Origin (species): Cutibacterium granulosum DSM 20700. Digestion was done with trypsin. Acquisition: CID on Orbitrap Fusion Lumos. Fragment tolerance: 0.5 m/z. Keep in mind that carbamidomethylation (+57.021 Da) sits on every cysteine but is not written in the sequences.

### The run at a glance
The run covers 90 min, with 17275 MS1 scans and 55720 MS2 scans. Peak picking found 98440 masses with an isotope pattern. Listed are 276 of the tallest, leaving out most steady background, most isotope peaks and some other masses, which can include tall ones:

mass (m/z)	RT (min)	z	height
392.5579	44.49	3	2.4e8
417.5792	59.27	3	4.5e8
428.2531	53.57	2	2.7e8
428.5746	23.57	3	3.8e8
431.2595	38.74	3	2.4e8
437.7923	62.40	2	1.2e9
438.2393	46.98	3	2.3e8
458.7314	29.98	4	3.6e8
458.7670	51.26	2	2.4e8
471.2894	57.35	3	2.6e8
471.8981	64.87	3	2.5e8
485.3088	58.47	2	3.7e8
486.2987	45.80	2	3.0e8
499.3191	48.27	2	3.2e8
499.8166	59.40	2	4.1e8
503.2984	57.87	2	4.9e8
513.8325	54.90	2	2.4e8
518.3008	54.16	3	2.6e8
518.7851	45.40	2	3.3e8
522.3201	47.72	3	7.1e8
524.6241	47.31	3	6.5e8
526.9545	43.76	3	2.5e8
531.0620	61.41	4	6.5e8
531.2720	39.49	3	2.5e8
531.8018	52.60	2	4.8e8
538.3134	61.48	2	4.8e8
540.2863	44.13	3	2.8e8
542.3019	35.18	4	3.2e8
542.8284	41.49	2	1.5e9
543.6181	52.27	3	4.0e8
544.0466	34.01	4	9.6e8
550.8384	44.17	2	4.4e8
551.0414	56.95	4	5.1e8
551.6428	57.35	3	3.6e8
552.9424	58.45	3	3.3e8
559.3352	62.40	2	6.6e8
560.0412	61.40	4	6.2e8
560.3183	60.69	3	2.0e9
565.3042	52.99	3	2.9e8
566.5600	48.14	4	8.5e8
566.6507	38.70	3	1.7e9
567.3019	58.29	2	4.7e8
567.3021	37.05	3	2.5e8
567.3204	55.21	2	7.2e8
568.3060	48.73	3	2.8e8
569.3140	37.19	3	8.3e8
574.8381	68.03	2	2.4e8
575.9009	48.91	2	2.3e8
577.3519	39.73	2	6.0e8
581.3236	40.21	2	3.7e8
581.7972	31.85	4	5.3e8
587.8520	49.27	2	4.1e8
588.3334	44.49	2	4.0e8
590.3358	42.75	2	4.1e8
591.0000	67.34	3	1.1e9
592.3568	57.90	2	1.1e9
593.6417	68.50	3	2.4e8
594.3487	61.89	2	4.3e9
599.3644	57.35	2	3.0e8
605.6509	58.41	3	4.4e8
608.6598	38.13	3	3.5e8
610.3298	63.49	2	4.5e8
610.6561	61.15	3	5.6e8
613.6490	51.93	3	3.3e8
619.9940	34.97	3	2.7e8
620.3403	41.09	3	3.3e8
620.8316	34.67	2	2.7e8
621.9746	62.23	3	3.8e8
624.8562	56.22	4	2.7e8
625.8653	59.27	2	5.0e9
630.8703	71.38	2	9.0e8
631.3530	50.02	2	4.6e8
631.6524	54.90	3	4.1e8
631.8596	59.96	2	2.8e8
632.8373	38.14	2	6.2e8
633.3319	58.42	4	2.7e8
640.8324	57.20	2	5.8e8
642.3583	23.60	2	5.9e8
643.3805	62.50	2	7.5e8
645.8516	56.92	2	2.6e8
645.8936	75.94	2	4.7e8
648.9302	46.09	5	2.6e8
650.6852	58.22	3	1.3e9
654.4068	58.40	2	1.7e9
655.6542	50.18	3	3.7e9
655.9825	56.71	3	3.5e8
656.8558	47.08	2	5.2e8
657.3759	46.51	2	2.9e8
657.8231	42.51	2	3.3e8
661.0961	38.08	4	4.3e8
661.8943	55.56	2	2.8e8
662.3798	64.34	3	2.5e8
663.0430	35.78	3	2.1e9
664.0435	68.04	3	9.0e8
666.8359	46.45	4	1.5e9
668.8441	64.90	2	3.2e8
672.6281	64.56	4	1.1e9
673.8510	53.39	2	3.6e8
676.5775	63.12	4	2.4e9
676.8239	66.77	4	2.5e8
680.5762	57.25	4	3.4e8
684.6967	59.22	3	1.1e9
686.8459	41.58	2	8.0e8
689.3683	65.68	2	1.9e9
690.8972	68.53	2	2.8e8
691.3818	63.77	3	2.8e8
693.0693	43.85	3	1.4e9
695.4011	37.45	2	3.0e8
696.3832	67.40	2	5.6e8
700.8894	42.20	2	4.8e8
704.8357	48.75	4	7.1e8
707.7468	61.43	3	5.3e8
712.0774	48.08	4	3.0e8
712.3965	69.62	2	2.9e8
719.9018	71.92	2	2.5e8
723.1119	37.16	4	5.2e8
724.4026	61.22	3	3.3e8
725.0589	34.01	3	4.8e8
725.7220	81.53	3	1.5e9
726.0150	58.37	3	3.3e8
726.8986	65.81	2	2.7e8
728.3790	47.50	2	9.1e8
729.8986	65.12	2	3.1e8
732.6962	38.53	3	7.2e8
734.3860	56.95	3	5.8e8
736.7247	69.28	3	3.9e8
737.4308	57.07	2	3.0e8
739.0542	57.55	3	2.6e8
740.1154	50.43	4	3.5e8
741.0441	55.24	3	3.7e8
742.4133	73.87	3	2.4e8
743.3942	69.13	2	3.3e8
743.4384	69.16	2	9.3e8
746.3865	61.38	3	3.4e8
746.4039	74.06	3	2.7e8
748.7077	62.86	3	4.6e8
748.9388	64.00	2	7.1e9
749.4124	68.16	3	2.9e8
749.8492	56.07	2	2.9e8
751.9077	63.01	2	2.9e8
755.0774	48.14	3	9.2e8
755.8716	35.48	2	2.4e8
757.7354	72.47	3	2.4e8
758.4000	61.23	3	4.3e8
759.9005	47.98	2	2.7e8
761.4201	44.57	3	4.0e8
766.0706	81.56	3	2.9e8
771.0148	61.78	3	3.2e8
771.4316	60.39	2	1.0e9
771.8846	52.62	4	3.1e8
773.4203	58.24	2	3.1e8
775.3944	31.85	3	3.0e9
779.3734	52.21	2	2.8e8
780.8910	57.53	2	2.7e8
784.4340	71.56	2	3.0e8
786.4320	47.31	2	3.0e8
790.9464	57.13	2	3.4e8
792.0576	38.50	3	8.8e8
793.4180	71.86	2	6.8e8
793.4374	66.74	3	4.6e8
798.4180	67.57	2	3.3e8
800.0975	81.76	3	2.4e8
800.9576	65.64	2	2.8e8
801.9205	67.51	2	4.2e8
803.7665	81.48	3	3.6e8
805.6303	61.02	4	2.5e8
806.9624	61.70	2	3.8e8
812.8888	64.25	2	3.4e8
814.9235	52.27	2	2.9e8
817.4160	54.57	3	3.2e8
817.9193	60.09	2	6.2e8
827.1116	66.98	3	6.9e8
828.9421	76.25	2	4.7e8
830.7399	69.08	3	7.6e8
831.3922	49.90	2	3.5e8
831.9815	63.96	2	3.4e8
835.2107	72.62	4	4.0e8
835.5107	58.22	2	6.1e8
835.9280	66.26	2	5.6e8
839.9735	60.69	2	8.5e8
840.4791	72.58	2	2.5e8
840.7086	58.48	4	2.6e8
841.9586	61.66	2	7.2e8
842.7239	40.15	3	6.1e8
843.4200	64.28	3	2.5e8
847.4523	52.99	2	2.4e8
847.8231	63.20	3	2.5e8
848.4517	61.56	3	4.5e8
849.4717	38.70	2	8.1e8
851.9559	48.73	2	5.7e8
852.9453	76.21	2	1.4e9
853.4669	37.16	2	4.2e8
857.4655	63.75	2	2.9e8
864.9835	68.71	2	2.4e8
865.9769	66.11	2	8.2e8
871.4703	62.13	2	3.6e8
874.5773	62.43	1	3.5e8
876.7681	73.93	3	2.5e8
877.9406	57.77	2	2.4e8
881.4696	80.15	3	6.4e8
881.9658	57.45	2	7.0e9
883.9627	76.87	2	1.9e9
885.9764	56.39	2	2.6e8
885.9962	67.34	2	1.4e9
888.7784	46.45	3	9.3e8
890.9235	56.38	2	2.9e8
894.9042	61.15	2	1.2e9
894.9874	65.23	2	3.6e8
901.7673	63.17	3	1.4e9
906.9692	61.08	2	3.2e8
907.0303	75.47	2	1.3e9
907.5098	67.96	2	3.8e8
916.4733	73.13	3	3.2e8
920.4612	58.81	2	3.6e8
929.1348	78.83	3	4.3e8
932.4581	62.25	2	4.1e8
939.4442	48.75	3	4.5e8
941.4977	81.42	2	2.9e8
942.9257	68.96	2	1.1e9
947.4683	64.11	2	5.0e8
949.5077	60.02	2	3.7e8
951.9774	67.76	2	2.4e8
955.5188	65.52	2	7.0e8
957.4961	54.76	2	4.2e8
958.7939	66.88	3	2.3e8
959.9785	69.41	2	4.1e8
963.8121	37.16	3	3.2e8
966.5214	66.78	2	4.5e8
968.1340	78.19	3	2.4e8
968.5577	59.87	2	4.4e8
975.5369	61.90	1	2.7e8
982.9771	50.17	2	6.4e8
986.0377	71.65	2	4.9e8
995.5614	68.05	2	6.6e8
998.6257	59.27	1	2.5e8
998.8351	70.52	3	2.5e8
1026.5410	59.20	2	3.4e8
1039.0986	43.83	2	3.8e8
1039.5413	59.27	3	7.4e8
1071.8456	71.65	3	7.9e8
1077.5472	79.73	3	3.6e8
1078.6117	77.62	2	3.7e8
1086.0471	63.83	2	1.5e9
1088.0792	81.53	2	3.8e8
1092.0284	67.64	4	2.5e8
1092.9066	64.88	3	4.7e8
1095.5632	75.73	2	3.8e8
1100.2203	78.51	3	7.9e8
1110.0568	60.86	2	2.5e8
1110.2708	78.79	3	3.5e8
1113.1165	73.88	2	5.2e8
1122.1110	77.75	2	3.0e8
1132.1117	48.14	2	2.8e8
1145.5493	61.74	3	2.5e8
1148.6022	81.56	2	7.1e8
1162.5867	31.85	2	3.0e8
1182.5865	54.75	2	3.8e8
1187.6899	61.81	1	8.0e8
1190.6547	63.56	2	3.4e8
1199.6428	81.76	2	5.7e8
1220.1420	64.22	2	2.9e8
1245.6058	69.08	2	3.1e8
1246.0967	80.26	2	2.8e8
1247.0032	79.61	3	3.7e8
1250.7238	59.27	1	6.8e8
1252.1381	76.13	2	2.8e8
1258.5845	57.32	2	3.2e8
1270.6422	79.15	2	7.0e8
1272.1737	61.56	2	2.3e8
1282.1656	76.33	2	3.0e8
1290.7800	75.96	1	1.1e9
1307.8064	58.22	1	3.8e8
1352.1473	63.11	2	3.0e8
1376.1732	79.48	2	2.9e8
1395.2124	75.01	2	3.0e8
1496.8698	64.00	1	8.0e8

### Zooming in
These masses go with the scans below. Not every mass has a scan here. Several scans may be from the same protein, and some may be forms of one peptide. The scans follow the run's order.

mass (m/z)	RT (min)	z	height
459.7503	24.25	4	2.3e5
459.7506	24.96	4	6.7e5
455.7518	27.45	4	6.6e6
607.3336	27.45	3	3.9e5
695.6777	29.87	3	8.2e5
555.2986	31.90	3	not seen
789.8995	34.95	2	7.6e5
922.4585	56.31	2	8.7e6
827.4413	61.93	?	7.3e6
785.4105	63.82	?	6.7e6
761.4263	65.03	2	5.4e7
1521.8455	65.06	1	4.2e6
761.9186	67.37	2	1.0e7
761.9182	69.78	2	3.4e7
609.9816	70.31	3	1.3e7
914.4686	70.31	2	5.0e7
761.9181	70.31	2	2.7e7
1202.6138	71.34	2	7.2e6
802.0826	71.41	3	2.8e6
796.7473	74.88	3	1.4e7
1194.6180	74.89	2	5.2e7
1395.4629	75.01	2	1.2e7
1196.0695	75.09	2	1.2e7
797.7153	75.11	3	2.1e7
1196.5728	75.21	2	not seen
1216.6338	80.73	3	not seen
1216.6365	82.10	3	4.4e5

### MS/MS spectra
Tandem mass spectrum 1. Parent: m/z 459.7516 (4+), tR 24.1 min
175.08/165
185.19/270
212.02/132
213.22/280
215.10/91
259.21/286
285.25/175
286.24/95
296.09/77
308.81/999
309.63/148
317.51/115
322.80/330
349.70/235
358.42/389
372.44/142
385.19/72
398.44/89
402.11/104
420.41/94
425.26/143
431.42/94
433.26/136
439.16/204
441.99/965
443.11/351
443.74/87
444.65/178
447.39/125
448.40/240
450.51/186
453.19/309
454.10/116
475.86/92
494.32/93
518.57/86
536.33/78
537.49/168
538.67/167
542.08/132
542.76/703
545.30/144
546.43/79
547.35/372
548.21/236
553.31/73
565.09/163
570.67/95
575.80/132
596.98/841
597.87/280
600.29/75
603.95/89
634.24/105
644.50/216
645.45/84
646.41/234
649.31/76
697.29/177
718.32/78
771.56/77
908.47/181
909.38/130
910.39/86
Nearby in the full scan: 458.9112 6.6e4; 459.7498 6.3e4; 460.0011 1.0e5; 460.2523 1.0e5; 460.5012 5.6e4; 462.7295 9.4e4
Best hit: RKPYVVGKPNPM[Oxidation]MFR 90% or RKPYVVGKPNPMM[Oxidation]FR 10%
Too few site-determining ions to place the modification firmly.
Source protein: HAD family hydrolase (H641_05761, U1EXL8)
Fragment ions, assuming the first: 175.08 = y1 | 285.25 = b2 | 322.80 = b5^2 | 372.44 = b6^2 | 398.44 = y10^3 | 453.19 = y3 | 454.10 = y3 isotope | 545.30 = b4 | 547.35 = y9^2 | 570.67 = b10^2 | 596.98 = y10^2 | 600.29 = y4 | 644.50 = b5 | 645.45 = b5 isotope | 646.41 = y11^2 | 697.29 = y5 | 908.47 = y7 | 909.38 = y7 isotope

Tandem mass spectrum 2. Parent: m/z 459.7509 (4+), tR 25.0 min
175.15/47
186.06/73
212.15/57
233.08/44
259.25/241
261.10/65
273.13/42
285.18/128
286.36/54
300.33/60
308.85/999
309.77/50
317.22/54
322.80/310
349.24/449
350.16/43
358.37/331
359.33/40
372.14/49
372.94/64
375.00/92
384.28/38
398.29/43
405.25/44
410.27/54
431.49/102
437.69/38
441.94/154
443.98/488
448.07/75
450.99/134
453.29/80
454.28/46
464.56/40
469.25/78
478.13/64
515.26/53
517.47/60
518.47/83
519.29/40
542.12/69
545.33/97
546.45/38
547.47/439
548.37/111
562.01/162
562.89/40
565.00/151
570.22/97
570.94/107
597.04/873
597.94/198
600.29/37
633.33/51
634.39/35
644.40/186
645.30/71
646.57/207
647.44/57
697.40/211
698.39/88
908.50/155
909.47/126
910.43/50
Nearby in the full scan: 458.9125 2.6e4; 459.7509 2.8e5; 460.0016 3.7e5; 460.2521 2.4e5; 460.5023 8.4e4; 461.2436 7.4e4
The same precursor as scan 1. A modification may sit on another residue here, which would move the fragments between the two sites. The peaks in common include that scan's b10^2, y1, y4, y5, y7, y9^2, y10^2 and y11^2.
Best hit: RKPYVVGKPNPMM[Oxidation]FR 60% or RKPYVVGKPNPM[Oxidation]MFR 40%
Too few site-determining ions to place the modification firmly.
Source protein: HAD family hydrolase (H641_05761, U1EXL8)
Fragment ions, assuming the first: 175.15 = y1 | 273.13 = b4^2 | 285.18 = b2 | 322.80 = b5^2 | 349.24 = y5^2 | 431.49 = y11^3 | 469.25 = y3 | 545.33 = b4 | 546.45 = b4 isotope | 547.47 = y9^2 | 570.22 = b10^2 | 597.04 = y10^2 | 600.29 = y4 | 644.40 = b5 | 645.30 = b5 isotope | 646.57 = y11^2 | 697.40 = y5 | 698.39 = y5 isotope | 908.50 = y7

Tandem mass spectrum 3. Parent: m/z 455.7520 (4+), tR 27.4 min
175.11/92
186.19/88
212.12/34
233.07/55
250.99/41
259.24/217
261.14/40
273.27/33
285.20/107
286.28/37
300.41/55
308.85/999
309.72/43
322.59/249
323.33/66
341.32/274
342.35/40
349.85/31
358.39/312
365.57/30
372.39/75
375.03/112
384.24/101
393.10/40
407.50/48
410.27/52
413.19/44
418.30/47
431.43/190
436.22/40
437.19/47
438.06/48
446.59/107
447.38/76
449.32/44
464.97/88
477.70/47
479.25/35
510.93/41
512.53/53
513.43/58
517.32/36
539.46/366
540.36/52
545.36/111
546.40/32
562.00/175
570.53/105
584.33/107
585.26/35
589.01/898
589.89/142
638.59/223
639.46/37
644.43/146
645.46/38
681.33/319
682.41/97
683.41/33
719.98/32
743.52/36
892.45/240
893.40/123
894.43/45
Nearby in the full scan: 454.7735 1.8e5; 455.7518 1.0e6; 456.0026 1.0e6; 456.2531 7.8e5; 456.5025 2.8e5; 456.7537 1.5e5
Relative to scan 1, the neutral mass is about 16.00 Da lighter. Recurring here: that scan's b2, b4, b5, b5^2, b10^2 and y1. Moved by the same mass, divided by the ion's charge: scan 1's y4 to 584.33, y5 to 681.33, y7 to 892.45, y9^2 to 539.46, y10^2 to 589.01.
Best hit: RKPYVVGKPNPMMFR 99%
Source protein: HAD family hydrolase (H641_05761, U1EXL8)
Fragment ions: 175.11 = y1 | 285.20 = b2 | 322.59 = b5^2 | 341.32 = y5^2 or y8^3 | 436.22 = y3-NH3 | 446.59 = y7^2 | 464.97 = b8^2 | 510.93 = y8^2 | 513.43 = b9^2 | 539.46 = y9^2 | 545.36 = b4 | 546.40 = b4 isotope | 570.53 = b10^2 | 584.33 = y4 | 585.26 = y4 isotope | 589.01 = y10^2 | 638.59 = y11^2 | 644.43 = b5 | 645.46 = b5 isotope | 681.33 = y5 | 682.41 = y5 isotope | 719.98 = y12^2 | 743.52 = b6 | 892.45 = y7 | 893.40 = y7 isotope

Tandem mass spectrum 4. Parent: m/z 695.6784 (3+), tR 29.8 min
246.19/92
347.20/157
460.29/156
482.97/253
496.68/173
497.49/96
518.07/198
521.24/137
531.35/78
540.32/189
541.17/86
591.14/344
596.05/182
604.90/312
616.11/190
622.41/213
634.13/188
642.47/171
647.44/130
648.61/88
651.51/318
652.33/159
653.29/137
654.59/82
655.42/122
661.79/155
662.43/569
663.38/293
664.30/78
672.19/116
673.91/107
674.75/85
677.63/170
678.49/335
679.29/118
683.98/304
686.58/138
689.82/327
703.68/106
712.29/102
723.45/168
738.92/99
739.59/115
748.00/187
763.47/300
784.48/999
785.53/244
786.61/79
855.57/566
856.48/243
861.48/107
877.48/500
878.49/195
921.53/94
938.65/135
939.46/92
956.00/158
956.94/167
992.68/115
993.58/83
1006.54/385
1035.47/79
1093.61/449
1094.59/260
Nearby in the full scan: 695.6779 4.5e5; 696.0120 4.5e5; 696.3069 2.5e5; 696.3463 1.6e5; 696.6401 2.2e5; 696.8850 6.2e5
Best hit: SALNRIEAHSENTAMIGDR 99%
Source protein: HAD family hydrolase (H641_05761, U1EXL8)
Fragment ions: 347.20 = y3 | 460.29 = y4 | 531.35 = b10-H2O^2 | 540.32 = b10^2 | 596.05 = b11-H2O^2 | 604.90 = b11^2 | 616.11 = y11^2 | 651.51 = y12^2 | 655.42 = b6 | 662.43 = y6 | 663.38 = y6 isotope | 689.82 = precursor-H2O^3 | 738.92 = b14-H2O^2 | 748.00 = b14^2 | 763.47 = y7 | 784.48 = b7 | 785.53 = b7 isotope | 855.57 = b8 | 856.48 = b8 isotope | 877.48 = y8 | 878.49 = y8 isotope | 956.00 = b18^2 | 992.68 = b9 | 993.58 = b9 isotope | 1006.54 = y9 | 1093.61 = y10 | 1094.59 = y10 isotope

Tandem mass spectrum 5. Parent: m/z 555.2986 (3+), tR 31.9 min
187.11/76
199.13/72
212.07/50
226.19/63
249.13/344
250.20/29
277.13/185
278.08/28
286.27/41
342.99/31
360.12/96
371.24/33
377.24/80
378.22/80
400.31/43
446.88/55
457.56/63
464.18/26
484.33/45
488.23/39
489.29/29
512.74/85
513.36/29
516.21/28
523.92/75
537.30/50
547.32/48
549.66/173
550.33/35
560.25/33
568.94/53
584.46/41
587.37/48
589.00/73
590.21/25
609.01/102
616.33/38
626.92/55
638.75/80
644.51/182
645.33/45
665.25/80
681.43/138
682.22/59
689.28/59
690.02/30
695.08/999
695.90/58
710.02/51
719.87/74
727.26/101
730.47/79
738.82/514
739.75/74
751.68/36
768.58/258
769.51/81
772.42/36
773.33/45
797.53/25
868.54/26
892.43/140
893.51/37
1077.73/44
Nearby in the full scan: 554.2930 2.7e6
Against scan 3, this peptide measures about 156.10 Da lighter. The peaks in common include scan 3's y4, y5, y7, y7^2, y10^2 and y11^2. Moved by the same mass: scan 3's b5 to 488.23 (b4 here), b6 to 587.37 (b5 here).
Best hit: KPYVVGKPNPMMFR 99%
Source protein: HAD family hydrolase (H641_05761, U1EXL8)
Fragment ions: 226.19 = b2 | 360.12 = y9^3 | 378.22 = b7-H2O^2 or b7-NH3^2 | 446.88 = y7^2 | 488.23 = b4 | 512.74 = y13^3 | 549.66 = precursor-H2O^3 | 584.46 = y4 | 587.37 = b5 | 589.00 = y10^2 | 638.75 = y11^2 | 644.51 = b6 | 645.33 = b6 isotope | 681.43 = y5 | 768.58 = y13^2 | 772.42 = b7 | 892.43 = y7 | 893.51 = y7 isotope | 1077.73 = y9

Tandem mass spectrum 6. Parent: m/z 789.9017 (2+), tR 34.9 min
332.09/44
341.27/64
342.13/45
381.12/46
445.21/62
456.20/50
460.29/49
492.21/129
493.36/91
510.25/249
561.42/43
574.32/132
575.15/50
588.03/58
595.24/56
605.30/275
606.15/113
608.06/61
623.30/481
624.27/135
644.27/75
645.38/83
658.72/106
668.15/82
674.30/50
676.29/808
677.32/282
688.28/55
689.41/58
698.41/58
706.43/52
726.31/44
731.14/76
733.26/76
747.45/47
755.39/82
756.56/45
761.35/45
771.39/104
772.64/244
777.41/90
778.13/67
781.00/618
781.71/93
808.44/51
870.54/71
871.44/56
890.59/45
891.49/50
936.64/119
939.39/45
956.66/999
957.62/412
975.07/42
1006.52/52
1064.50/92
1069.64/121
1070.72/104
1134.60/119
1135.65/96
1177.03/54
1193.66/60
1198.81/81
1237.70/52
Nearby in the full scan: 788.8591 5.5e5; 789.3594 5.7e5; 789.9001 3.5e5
Best hit: ENHEIPGASNLIER 99%
Source protein: HAD family hydrolase (H641_05761, U1EXL8)
Fragment ions: 381.12 = b3 | 492.21 = b4-H2O | 510.25 = b4 | 595.24 = a5 | 605.30 = b5-H2O | 606.15 = b5-H2O isotope | 623.30 = b5 | 624.27 = b5 isotope | 777.41 = b7 | 781.00 = precursor-H2O^2 | 956.66 = y9 | 957.62 = y9 isotope | 1069.64 = y10 | 1070.72 = y10 isotope | 1134.60 = a11 | 1198.81 = y11

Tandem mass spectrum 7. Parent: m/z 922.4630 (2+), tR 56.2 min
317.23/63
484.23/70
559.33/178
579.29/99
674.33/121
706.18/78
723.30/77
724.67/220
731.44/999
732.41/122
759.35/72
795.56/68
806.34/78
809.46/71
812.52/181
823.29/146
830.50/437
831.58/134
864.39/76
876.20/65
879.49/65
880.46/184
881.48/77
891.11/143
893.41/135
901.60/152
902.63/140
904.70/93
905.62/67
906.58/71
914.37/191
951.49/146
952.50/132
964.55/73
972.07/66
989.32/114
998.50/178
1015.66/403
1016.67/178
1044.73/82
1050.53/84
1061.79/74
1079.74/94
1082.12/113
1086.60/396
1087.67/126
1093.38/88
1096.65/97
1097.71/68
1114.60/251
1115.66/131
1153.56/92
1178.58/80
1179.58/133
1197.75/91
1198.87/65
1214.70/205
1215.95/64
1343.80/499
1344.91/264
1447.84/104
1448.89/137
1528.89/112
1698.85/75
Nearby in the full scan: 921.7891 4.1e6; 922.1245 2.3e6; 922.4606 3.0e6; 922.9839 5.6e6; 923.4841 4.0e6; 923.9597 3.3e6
Best hit: EGPLPATGAVAAM[Oxidation]IESASR 90%
Source protein: HAD family hydrolase (H641_05761, U1EXL8)
Fragment ions: 723.30 = b8 | 724.67 = y15^2 | 809.46 = y7 | 880.46 = y8 | 881.48 = y8 isotope | 893.41 = b10 | 951.49 = y9 | 964.55 = b11 | 1050.53 = y10 | 1178.58 = y12 | 1447.84 = y15

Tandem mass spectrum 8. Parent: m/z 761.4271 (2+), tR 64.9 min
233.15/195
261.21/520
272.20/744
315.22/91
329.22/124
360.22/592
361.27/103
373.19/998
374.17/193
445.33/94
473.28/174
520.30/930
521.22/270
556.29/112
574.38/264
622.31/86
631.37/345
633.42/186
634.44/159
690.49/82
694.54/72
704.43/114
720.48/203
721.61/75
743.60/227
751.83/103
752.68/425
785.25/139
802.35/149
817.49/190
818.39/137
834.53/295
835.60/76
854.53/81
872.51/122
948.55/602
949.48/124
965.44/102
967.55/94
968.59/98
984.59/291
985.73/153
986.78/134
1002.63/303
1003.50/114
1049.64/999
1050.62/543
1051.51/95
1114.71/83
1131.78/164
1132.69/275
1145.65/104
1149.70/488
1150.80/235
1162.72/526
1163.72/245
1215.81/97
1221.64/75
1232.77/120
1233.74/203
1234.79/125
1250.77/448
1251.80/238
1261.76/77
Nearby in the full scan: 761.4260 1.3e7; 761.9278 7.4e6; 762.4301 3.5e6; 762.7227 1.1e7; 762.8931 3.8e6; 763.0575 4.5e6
Best hit: FLVLTNNSIFTPR 99%
Source protein: HAD family hydrolase (H641_05761, U1EXL8)
Fragment ions: 233.15 = a2 | 261.21 = b2 | 272.20 = y2 | 360.22 = b3 | 361.27 = b3 isotope | 373.19 = y3 | 374.17 = y3 isotope | 445.33 = a4 | 473.28 = b4 | 520.30 = y4 | 521.22 = y4 isotope | 574.38 = b5 | 631.37 = y11^2 | 633.42 = y5 | 720.48 = y6 | 721.61 = y6 isotope | 752.68 = precursor-H2O^2 | 817.49 = y7-NH3 | 834.53 = y7 | 835.60 = y7 isotope | 872.51 = b8-NH3 | 948.55 = y8 | 949.48 = y8 isotope | 984.59 = b9-H2O | 985.73 = b9-H2O isotope | 1002.63 = b9 | 1003.50 = b9 isotope | 1049.64 = y9 | 1050.62 = y9 isotope | 1131.78 = b10-H2O | 1132.69 = b10-NH3 | 1145.65 = y10-NH3 | 1149.70 = b10 | 1150.80 = b10 isotope | 1162.72 = y10 | 1163.72 = y10 isotope | 1232.77 = b11-H2O | 1233.74 = b11-NH3 | 1234.79 = b11-NH3 isotope | 1250.77 = b11 | 1251.80 = b11 isotope | 1261.76 = y11

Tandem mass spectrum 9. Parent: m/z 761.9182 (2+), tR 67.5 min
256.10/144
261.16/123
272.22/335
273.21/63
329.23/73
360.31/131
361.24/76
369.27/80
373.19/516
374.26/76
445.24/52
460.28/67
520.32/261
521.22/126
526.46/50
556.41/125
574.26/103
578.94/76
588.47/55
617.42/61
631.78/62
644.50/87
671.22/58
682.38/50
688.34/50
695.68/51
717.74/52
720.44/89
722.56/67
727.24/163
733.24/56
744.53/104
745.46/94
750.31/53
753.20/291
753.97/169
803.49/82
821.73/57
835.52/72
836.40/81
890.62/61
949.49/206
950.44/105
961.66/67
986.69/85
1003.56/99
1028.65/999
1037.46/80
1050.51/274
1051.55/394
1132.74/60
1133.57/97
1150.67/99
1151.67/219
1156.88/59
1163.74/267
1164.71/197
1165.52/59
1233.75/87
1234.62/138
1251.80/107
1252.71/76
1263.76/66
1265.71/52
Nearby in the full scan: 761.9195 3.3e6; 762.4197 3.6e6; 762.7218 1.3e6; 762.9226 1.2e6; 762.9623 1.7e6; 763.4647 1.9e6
Relative to scan 8, the neutral mass is about 0.98 Da heavier. Shared peaks include scan 8's b2, b3, b5, y2, y3, y4, y6 and y11^2.
Best hit: FLVLTNN[Deamidated]SIFTPR 90% or FLVLTN[Deamidated]NSIFTPR 10%
Too few site-determining ions to place the modification firmly.
Source protein: HAD family hydrolase (H641_05761, U1EXL8)
Fragment ions, assuming the first: 261.16 = b2 | 272.22 = y2 | 360.31 = b3 | 373.19 = y3 | 374.26 = y3 isotope | 445.24 = a4 | 520.32 = y4 | 556.41 = b5-H2O | 574.26 = b5 | 631.78 = y11^2 | 720.44 = y6 | 753.20 = precursor-H2O^2 | 803.49 = b7 | 835.52 = y7 | 890.62 = b8 | 949.49 = y8 | 950.44 = y8 isotope | 1003.56 = b9 | 1050.51 = y9 | 1132.74 = b10-H2O | 1133.57 = b10-NH3 | 1150.67 = b10 | 1163.74 = y10 | 1164.71 = y10 isotope | 1233.75 = b11-H2O | 1234.62 = b11-NH3 | 1251.80 = b11 | 1252.71 = b11 isotope

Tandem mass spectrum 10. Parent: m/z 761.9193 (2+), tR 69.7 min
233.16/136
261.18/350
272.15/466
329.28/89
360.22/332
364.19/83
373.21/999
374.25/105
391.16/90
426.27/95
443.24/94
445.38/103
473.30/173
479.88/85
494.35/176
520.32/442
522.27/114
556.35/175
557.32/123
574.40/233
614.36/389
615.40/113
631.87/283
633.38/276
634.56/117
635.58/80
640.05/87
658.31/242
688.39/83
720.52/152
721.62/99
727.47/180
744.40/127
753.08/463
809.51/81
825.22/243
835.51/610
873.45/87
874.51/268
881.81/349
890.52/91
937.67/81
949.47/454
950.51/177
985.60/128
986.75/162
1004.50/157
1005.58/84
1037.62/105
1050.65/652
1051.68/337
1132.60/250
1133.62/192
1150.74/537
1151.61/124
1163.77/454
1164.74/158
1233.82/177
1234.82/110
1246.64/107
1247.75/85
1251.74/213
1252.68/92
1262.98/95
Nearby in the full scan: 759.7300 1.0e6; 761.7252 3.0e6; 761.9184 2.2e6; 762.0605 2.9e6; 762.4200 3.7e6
Same precursor as scan 9, but 2 min later. The peaks in common include that scan's y3, y4, y6, y7, y8, y9, y10 and y11^2.
Best hit: FLVLTNN[Deamidated]SIFTPR 90% or FLVLTN[Deamidated]NSIFTPR 5%
Too few site-determining ions to place the modification firmly.
Source protein: HAD family hydrolase (H641_05761, U1EXL8)
Fragment ions, assuming the first: 233.16 = a2 | 261.18 = b2 | 272.15 = y2 | 360.22 = b3 | 373.21 = y3 | 374.25 = y3 isotope | 445.38 = a4 | 473.30 = b4 | 520.32 = y4 | 556.35 = b5-H2O | 574.40 = b5 | 631.87 = y11^2 | 633.38 = y5 | 634.56 = y5 isotope | 688.39 = b6 | 720.52 = y6 | 753.08 = precursor-H2O^2 | 835.51 = y7 | 873.45 = b8-NH3 | 890.52 = b8 | 949.47 = y8 | 950.51 = y8 isotope | 985.60 = b9-H2O | 1050.65 = y9 | 1051.68 = y9 isotope | 1132.60 = b10-H2O | 1150.74 = b10 | 1151.61 = b10 isotope | 1163.77 = y10 | 1164.74 = y10 isotope | 1251.74 = b11 | 1252.68 = b11 isotope

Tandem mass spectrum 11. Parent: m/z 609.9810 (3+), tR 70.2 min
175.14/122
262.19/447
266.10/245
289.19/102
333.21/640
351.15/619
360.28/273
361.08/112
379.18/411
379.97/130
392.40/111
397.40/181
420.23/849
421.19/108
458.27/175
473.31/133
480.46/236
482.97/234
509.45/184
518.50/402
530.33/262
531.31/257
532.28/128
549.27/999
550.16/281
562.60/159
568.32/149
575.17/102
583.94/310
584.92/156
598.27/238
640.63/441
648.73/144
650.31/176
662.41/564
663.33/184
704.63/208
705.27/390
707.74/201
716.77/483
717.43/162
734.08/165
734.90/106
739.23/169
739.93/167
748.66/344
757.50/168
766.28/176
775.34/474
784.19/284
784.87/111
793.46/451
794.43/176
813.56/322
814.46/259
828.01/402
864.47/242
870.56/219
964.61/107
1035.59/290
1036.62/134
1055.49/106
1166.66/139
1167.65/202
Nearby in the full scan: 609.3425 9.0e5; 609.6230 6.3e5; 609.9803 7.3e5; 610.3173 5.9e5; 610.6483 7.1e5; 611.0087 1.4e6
Relative to scan 7, this peptide measures about 15.99 Da lighter. The peaks in common include scan 7's b11. Shifted by that mass, divided by the ion's charge: that scan's y7 to 793.46, y8 to 864.47, y15^2 to 716.77.
Best hit: EGPLPATGAVAAMIESASR 99%
Source protein: HAD family hydrolase (H641_05761, U1EXL8)
Fragment ions: 175.14 = y1 | 262.19 = y2 | 266.10 = b3-H2O | 333.21 = y3 | 379.18 = b4-H2O | 420.23 = y4 | 421.19 = y4 isotope | 482.97 = b11^2 | 509.45 = b12-H2O^2 or y10-NH3^2 | 518.50 = b12^2 | 549.27 = y5 | 550.16 = y5 isotope | 583.94 = b13^2 | 640.63 = b14^2 | 662.41 = y6 | 663.33 = y6 isotope | 705.27 = b15^2 | 716.77 = y15^2 | 748.66 = b16^2 | 784.19 = b17^2 | 793.46 = y7 | 864.47 = y8 | 964.61 = b11 | 1035.59 = b12 | 1036.62 = b12 isotope | 1166.66 = b13

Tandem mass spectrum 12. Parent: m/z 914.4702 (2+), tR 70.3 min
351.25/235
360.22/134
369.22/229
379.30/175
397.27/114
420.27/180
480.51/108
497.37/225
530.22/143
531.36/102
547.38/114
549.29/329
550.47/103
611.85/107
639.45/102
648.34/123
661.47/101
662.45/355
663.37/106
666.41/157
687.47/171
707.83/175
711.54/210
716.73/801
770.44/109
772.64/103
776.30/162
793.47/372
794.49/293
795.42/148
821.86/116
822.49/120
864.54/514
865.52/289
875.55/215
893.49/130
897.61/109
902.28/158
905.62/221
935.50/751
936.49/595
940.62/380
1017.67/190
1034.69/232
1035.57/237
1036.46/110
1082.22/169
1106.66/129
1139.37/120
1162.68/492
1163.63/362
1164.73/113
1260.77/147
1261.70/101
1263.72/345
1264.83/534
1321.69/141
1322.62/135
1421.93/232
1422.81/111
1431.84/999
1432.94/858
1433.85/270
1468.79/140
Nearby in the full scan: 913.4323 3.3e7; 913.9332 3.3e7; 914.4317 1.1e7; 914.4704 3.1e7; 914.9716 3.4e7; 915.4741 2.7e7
The same neutral mass as scan 11, in a different charge state and at about the same time. Recurring here: scan 11's b12, y4, y5, y6, y7, y8 and y15^2.
Best hit: EGPLPATGAVAAMIESASR 99%
Source protein: HAD family hydrolase (H641_05761, U1EXL8)
Fragment ions: 369.22 = a4 | 379.30 = b4-H2O | 397.27 = b4 | 420.27 = y4 | 547.38 = b6-H2O | 549.29 = y5 | 550.47 = y5 isotope | 648.34 = b7-H2O | 662.45 = y6 | 663.37 = y6 isotope | 666.41 = b7 | 716.73 = y15^2 | 793.47 = y7 | 864.54 = y8 | 865.52 = y8 isotope | 875.55 = b10-H2O | 893.49 = b10 | 905.62 = precursor-H2O^2 | 935.50 = y9 | 1017.67 = b12-H2O or y10-NH3 | 1034.69 = y10 | 1035.57 = b12 | 1036.46 = b12 isotope | 1162.68 = y12 | 1163.63 = y12 isotope | 1263.72 = y13 | 1431.84 = y15 | 1432.94 = y15 isotope

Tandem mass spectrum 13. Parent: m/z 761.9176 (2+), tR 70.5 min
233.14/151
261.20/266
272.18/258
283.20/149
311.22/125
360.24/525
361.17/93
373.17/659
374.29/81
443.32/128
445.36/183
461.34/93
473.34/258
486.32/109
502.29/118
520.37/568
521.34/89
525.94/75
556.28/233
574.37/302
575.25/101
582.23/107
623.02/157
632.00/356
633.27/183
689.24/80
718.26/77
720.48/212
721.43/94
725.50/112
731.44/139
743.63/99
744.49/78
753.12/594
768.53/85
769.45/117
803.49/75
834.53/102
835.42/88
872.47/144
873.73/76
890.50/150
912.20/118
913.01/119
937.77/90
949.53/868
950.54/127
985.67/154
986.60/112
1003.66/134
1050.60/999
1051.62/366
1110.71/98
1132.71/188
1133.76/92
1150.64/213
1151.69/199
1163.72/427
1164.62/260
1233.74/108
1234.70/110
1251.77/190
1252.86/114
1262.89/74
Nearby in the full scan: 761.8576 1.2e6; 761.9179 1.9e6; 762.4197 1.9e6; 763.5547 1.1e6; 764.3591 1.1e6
The same precursor as scan 9, but 3 min later. A modification may sit on another residue here, which would move the fragments between the two sites. Shared peaks include that scan's y2, y3, y4, y6, y8, y9, y10 and y11^2.
Best hit: FLVLTN[Deamidated]NSIFTPR 80% or FLVLTNN[Deamidated]SIFTPR 15%
Too few site-determining ions to place the modification firmly.
Source protein: HAD family hydrolase (H641_05761, U1EXL8)
Fragment ions, assuming the first: 233.14 = a2 | 261.20 = b2 | 272.18 = y2 | 360.24 = b3 | 361.17 = b3 isotope | 373.17 = y3 | 374.29 = y3 isotope | 445.36 = a4 | 473.34 = b4 | 502.29 = y4-H2O | 520.37 = y4 | 521.34 = y4 isotope | 525.94 = y9^2 | 574.37 = b5 | 575.25 = b5 isotope | 632.00 = y11^2 | 633.27 = y5 | 720.48 = y6 | 721.43 = y6 isotope | 753.12 = precursor-H2O^2 | 803.49 = b7 | 834.53 = y7 | 872.47 = b8-H2O | 890.50 = b8 | 949.53 = y8 | 950.54 = y8 isotope | 985.67 = b9-H2O | 1003.66 = b9 | 1050.60 = y9 | 1051.62 = y9 isotope | 1132.71 = b10-H2O | 1133.76 = b10-H2O isotope | 1150.64 = b10 | 1163.72 = y10 | 1164.62 = y10 isotope | 1233.74 = b11-H2O | 1234.70 = b11-NH3 | 1251.77 = b11 | 1252.86 = b11 isotope | 1262.89 = y11

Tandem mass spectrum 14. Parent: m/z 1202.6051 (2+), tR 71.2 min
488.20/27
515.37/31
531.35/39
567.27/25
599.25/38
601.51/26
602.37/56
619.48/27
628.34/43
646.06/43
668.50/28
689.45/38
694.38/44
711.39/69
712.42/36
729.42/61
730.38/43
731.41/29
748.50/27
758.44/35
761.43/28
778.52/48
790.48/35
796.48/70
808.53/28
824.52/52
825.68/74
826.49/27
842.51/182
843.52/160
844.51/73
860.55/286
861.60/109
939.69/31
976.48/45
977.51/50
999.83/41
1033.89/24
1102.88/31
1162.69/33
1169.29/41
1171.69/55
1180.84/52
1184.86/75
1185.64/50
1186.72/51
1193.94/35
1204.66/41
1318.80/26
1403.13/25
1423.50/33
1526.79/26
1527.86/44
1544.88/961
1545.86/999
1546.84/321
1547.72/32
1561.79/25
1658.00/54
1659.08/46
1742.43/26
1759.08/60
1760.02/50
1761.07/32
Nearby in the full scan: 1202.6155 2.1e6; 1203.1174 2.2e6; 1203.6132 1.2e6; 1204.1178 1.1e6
Best hit: LQM[Oxidation]SGLTIPEDNIWTSALATAR 90%
Source protein: HAD family hydrolase (H641_05761, U1EXL8)
Fragment ions: 515.37 = b5-H2O | 531.35 = y5 | 628.34 = b6-H2O | 689.45 = y7 | 729.42 = b7-H2O | 790.48 = y8 | 842.51 = b8-H2O | 860.55 = b8 | 861.60 = b8 isotope | 939.69 = b9-H2O | 976.48 = y9 | 1186.72 = y11-NH3 | 1318.80 = y12 | 1526.79 = y14-H2O | 1527.86 = y14-NH3 | 1544.88 = y14 | 1545.86 = y14 isotope | 1658.00 = y15 | 1659.08 = y15 isotope | 1759.08 = y16 | 1760.02 = y16 isotope

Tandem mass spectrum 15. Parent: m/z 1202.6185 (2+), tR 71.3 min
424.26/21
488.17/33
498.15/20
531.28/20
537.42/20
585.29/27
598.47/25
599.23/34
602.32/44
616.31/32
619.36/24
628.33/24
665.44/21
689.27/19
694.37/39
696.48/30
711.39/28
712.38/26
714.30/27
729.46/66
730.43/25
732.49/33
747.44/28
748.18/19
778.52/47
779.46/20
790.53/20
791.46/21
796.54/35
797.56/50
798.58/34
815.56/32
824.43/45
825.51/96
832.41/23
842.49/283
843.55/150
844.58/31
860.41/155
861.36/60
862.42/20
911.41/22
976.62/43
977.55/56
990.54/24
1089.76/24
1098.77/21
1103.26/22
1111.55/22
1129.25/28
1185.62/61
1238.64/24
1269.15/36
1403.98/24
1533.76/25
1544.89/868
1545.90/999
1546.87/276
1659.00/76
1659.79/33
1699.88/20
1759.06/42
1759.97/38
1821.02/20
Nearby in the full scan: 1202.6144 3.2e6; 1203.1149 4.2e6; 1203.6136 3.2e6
Same precursor as scan 14 and at about the same time. Recurring here: that scan's b8, y5, y8, y9, y14 and y16.
Best hit: LQM[Oxidation]SGLTIPEDNIWTSALATAR 90%
Source protein: HAD family hydrolase (H641_05761, U1EXL8)
Fragment ions: 531.28 = y5 | 628.33 = b6-H2O | 729.46 = b7-H2O | 747.44 = b7 | 790.53 = y8 | 832.41 = a8 | 842.49 = b8-H2O | 860.41 = b8 | 861.36 = b8 isotope | 976.62 = y9 | 1089.76 = y10 | 1185.62 = y11-H2O | 1544.89 = y14 | 1545.90 = y14 isotope | 1759.06 = y16 | 1759.97 = y16 isotope

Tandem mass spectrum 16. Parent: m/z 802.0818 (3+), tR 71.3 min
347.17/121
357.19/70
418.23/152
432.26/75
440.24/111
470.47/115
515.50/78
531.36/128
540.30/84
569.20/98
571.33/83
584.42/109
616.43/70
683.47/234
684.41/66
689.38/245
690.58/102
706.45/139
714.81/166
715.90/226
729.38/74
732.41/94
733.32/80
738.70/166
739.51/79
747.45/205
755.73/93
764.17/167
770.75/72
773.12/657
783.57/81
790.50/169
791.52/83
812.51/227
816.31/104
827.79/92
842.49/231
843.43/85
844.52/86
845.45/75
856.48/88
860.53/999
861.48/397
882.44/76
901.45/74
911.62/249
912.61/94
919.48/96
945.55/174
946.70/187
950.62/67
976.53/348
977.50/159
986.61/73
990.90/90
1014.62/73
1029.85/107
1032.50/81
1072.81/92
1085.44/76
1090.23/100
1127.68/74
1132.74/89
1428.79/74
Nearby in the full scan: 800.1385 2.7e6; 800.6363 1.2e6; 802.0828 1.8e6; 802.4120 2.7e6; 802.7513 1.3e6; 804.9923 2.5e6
The same neutral mass as scan 15, in a different charge state and at about the same time. Recurring here: scan 15's b7, b8, y5, y8 and y9.
Best hit: LQM[Oxidation]SGLTIPEDNIWTSALATAR 90%
Source protein: HAD family hydrolase (H641_05761, U1EXL8)
Fragment ions: 347.17 = y3 | 418.23 = y4 | 531.36 = y5 | 584.42 = y6-H2O | 689.38 = y7 | 714.81 = b13^2 | 729.38 = b7-H2O | 747.45 = b7 | 773.12 = y14^2 | 790.50 = y8 | 791.52 = y8 isotope | 842.49 = b8-H2O | 860.53 = b8 | 861.48 = b8 isotope | 976.53 = y9 | 977.50 = y9 isotope | 1029.85 = b19^2 | 1428.79 = b13

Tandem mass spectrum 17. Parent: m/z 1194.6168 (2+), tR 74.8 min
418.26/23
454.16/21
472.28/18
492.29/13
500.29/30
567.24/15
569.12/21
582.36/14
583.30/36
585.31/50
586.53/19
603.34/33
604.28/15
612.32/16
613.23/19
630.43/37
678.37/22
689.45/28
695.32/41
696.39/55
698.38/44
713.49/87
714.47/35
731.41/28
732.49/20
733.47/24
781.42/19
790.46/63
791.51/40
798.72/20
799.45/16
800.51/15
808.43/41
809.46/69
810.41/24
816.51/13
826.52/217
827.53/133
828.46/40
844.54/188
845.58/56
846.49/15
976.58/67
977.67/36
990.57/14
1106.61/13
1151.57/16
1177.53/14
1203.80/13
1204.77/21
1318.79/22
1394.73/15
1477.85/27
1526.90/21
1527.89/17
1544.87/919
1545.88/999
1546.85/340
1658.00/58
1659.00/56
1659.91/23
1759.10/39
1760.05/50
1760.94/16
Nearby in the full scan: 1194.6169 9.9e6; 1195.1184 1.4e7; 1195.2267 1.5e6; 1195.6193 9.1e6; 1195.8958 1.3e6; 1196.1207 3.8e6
Against scan 14, the neutral mass is about 15.98 Da lighter. Recurring here: that scan's y7, y8, y9, y12, y14 and y15. Moved by the same mass: that scan's b8 to 844.54.
Best hit: LQMSGLTIPEDNIWTSALATAR 90%
Source protein: HAD family hydrolase (H641_05761, U1EXL8)
Fragment ions: 418.26 = y4 | 500.29 = b5-NH3 | 630.43 = b6 | 689.45 = y7 | 713.49 = b7-H2O | 731.41 = b7 | 790.46 = y8 | 791.51 = y8 isotope | 826.52 = b8-H2O | 844.54 = b8 | 845.58 = b8 isotope | 976.58 = y9 | 977.67 = y9 isotope | 1318.79 = y12 | 1526.90 = y14-H2O | 1544.87 = y14 | 1545.88 = y14 isotope | 1658.00 = y15 | 1659.00 = y15 isotope

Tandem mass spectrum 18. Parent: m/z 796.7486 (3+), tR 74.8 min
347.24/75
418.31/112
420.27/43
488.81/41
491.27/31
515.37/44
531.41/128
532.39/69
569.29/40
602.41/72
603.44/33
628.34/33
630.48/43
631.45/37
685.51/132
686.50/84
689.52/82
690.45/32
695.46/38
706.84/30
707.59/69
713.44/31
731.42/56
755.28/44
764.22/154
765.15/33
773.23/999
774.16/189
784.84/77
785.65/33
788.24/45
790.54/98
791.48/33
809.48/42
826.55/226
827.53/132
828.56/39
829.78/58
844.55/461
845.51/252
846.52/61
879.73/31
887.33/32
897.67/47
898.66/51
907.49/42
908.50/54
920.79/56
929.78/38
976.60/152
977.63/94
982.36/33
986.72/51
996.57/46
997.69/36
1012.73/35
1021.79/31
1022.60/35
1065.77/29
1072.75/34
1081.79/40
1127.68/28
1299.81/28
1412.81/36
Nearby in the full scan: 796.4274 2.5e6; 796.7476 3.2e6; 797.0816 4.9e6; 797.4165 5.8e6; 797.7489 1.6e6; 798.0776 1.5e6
The same neutral mass as scan 17, at another charge and at about the same time. Shared peaks include that scan's b6, b7, b8, y4, y7, y8 and y9.
Best hit: LQMSGLTIPEDNIWTSALATAR 99%
Source protein: HAD family hydrolase (H641_05761, U1EXL8)
Fragment ions: 347.24 = y3 | 418.31 = y4 | 488.81 = y9^2 | 531.41 = y5 | 630.48 = b6 | 689.52 = y7 | 690.45 = y7 isotope | 713.44 = b7-H2O | 731.42 = b7 | 764.22 = y14-H2O^2 | 773.23 = y14^2 | 790.54 = y8 | 791.48 = y8 isotope | 826.55 = b8-H2O | 844.55 = b8 | 845.51 = b8 isotope | 976.60 = y9 | 977.63 = y9 isotope | 1021.79 = b19^2 | 1299.81 = b12 | 1412.81 = b13

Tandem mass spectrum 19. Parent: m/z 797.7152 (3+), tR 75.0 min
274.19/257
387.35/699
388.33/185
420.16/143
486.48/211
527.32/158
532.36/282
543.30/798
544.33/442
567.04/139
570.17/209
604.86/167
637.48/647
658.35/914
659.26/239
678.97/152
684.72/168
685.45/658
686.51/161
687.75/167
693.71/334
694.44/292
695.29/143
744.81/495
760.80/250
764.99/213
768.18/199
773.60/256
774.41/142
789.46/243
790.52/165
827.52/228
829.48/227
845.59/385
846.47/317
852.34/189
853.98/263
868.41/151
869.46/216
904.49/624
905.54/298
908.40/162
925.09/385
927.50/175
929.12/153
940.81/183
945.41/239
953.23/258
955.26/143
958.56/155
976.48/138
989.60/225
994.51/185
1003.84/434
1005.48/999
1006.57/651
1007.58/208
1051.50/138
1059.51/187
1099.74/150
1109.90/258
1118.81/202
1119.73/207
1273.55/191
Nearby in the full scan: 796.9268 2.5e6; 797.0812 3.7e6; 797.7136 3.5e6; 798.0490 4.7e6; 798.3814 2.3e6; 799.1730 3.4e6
Best hit: MRNPADIECWLTDMDGVLVR 99%
Source protein: HAD family hydrolase (H641_05761, U1EXL8)
Fragment ions: 274.19 = y2 | 387.35 = y3 | 388.33 = y3 isotope | 486.48 = y4 | 543.30 = y5 | 570.17 = b5 | 637.48 = b10^2 | 658.35 = y6 | 659.26 = y6 isotope | 693.71 = b11^2 | 744.81 = b12^2 | 789.46 = y7 | 853.98 = y14^2 | 904.49 = y8 | 905.54 = y8 isotope | 925.09 = b15^2 | 927.50 = b8 | 1005.48 = y9 | 1006.57 = y9 isotope | 1059.51 = b18^2 or a9 | 1273.55 = b10

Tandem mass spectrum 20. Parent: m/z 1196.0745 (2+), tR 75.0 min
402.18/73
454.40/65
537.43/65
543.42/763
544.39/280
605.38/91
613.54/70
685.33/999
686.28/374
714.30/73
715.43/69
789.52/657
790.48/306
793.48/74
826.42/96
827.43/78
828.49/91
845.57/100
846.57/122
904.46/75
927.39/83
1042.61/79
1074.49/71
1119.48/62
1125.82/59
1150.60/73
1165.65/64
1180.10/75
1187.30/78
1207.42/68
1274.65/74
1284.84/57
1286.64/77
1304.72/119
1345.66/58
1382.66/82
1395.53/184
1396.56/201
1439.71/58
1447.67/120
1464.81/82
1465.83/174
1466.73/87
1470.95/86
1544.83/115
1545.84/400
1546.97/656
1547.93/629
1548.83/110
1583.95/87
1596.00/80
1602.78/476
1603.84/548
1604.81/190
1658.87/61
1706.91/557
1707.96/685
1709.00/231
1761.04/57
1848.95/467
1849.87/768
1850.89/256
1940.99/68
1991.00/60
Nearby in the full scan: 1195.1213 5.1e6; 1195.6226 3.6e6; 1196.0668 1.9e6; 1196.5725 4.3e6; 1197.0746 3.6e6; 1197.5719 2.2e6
Same neutral mass as scan 19, at another charge and at about the same time. The peaks in common include that scan's b8, y5, y7 and y8.
Best hit: MRNPADIECWLTDMDGVLVR 90%
Source protein: HAD family hydrolase (H641_05761, U1EXL8)
Fragment ions: 402.18 = b3 | 543.42 = y5 | 544.39 = y5 isotope | 685.33 = b6 | 686.28 = b6 isotope | 789.52 = y7 | 790.48 = y7 isotope | 904.46 = y8 | 927.39 = b8 | 1187.30 = precursor-H2O^2 | 1286.64 = y11-H2O | 1304.72 = y11 | 1447.67 = y12-NH3 | 1464.81 = y12 | 1602.78 = b13 | 1603.84 = b13 isotope | 1706.91 = y14 | 1707.96 = y14 isotope | 1848.95 = b15

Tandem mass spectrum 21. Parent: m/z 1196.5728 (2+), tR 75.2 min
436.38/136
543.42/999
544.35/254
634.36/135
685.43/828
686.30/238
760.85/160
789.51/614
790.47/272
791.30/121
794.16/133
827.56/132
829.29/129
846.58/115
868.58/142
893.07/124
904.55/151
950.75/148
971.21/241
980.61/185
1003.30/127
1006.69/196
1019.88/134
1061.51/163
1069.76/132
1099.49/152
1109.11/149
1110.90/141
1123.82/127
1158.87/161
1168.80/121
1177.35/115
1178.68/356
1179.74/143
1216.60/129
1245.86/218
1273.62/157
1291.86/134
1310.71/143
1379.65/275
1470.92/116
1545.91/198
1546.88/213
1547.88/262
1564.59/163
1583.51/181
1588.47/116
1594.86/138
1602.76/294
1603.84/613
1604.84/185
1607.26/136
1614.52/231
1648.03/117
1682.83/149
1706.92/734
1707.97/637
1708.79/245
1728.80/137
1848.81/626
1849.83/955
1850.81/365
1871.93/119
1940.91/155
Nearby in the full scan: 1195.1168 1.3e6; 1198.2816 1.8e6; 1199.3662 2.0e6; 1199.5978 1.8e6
Best hit: MRNPADIECWLTDMDGVLVR as its M+1 isotope 90%
Source protein: HAD family hydrolase (H641_05761, U1EXL8)
Fragment ions: 543.42 = y5 | 544.35 = y5 isotope | 685.43 = b6 | 686.30 = b6 isotope | 789.51 = y7 | 790.47 = y7 isotope | 904.55 = y8 | 1109.11 = b19^2 | 1273.62 = b10 | 1602.76 = b13 | 1706.92 = y14 | 1707.97 = y14 isotope | 1848.81 = b15

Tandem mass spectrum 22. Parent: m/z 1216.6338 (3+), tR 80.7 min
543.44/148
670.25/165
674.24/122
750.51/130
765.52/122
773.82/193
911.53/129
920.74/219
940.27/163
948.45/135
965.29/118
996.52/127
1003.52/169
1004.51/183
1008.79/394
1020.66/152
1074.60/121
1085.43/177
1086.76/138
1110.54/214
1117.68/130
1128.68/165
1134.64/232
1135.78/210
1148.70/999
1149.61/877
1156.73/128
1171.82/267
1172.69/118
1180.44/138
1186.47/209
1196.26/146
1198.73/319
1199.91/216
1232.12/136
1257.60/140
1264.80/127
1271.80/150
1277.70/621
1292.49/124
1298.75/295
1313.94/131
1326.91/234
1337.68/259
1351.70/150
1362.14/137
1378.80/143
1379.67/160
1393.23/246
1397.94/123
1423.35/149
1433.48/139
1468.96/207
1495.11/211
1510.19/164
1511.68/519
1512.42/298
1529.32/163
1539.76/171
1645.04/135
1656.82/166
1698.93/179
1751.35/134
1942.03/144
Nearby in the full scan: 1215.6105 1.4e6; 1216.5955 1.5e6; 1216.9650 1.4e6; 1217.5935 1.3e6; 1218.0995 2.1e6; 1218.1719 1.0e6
Best hit: LFVIGEAGLTTALHEAGFILTDTEPDYVVLGETR 90%
Source protein: HAD family hydrolase (H641_05761, U1EXL8)
Fragment ions: 674.24 = y6 | 1148.70 = y10 | 1149.61 = y10 isotope | 1186.47 = b23^2 | 1277.70 = y11 | 1378.80 = y12 | 1645.04 = y31^2

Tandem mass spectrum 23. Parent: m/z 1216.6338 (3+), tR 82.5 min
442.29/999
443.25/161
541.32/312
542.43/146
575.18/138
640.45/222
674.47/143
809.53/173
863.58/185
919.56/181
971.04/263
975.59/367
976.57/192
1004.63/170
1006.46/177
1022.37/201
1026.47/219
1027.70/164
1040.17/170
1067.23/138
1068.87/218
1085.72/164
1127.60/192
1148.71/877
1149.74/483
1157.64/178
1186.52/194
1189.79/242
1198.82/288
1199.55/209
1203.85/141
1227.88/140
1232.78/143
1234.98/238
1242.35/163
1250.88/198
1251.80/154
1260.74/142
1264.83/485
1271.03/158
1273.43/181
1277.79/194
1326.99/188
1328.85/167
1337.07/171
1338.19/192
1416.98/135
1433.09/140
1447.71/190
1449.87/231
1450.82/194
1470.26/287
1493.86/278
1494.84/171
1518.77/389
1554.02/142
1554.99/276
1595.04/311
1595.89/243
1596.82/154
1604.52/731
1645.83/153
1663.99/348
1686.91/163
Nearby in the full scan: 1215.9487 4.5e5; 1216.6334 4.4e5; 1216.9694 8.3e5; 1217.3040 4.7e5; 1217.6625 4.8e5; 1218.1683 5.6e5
Same precursor as scan 22, but 2 min later. Shared peaks include scan 22's b23^2, y6, y10 and y11.
Best hit: LFVIGEAGLTTALHEAGFILTDTEPDYVVLGETR 90%
Source protein: HAD family hydrolase (H641_05761, U1EXL8)
Fragment ions: 575.18 = y10^2 or y5 | 674.47 = y6 | 919.56 = y8-NH3 | 971.04 = b19^2 | 975.59 = y17-H2O^2 | 1148.71 = y10 | 1149.74 = y10 isotope | 1186.52 = b23^2 | 1250.88 = b24^2 | 1260.74 = y11-NH3 | 1264.83 = y23-H2O^2 | 1277.79 = y11 | 1493.86 = y13 | 1494.84 = y13 isotope | 1595.04 = y14 | 1595.89 = y14 isotope | 1686.91 = b32^2

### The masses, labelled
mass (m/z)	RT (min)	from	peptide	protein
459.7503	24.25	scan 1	RKPYVVGKPNPM[Oxidation]MFR (site uncertain)	HAD family hydrolase (U1EXL8)
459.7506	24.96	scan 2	RKPYVVGKPNPMM[Oxidation]FR (site uncertain)	HAD family hydrolase (U1EXL8)
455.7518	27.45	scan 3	RKPYVVGKPNPMMFR	HAD family hydrolase (U1EXL8)
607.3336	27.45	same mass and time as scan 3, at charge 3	RKPYVVGKPNPMMFR	HAD family hydrolase (U1EXL8)
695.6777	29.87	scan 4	SALNRIEAHSENTAMIGDR	HAD family hydrolase (U1EXL8)
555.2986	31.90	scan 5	KPYVVGKPNPMMFR	HAD family hydrolase (U1EXL8)
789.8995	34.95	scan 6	ENHEIPGASNLIER	HAD family hydrolase (U1EXL8)
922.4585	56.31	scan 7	EGPLPATGAVAAM[Oxidation]IESASR	HAD family hydrolase (U1EXL8)
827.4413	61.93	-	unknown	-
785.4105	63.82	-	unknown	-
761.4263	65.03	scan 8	FLVLTNNSIFTPR	HAD family hydrolase (U1EXL8)
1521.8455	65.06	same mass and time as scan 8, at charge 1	FLVLTNNSIFTPR	HAD family hydrolase (U1EXL8)
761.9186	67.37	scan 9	FLVLTNN[Deamidated]SIFTPR (site uncertain)	HAD family hydrolase (U1EXL8)
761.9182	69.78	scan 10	FLVLTNN[Deamidated]SIFTPR (site uncertain)	HAD family hydrolase (U1EXL8)
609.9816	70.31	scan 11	EGPLPATGAVAAMIESASR	HAD family hydrolase (U1EXL8)
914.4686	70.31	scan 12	EGPLPATGAVAAMIESASR	HAD family hydrolase (U1EXL8)
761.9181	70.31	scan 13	FLVLTN[Deamidated]NSIFTPR (site uncertain)	HAD family hydrolase (U1EXL8)
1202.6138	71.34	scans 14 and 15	LQM[Oxidation]SGLTIPEDNIWTSALATAR	HAD family hydrolase (U1EXL8)
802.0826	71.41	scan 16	LQM[Oxidation]SGLTIPEDNIWTSALATAR	HAD family hydrolase (U1EXL8)
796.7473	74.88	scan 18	LQMSGLTIPEDNIWTSALATAR	HAD family hydrolase (U1EXL8)
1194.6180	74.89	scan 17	LQMSGLTIPEDNIWTSALATAR	HAD family hydrolase (U1EXL8)
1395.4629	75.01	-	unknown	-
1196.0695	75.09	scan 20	MRNPADIECWLTDMDGVLVR	HAD family hydrolase (U1EXL8)
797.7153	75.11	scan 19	MRNPADIECWLTDMDGVLVR	HAD family hydrolase (U1EXL8)
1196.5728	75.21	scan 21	MRNPADIECWLTDMDGVLVR as its M+1 isotope	HAD family hydrolase (U1EXL8)
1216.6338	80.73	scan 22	LFVIGEAGLTTALHEAGFILTDTEPDYVVLGETR	HAD family hydrolase (U1EXL8)
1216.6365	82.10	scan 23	LFVIGEAGLTTALHEAGFILTDTEPDYVVLGETR	HAD family hydrolase (U1EXL8)

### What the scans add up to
- Scans 1, 2, 3, 4, 5, 6, 7, 8, 9, 10, 11, 12, 13, 14, 15, 16, 17, 18, 19, 20, 21, 22 and 23: 9 peptides of HAD family hydrolase (H641_05761, U1EXL8). These scans cover residues 1-34, 42-54, 60-81, 92-125 and 158-210 of its 259 residues.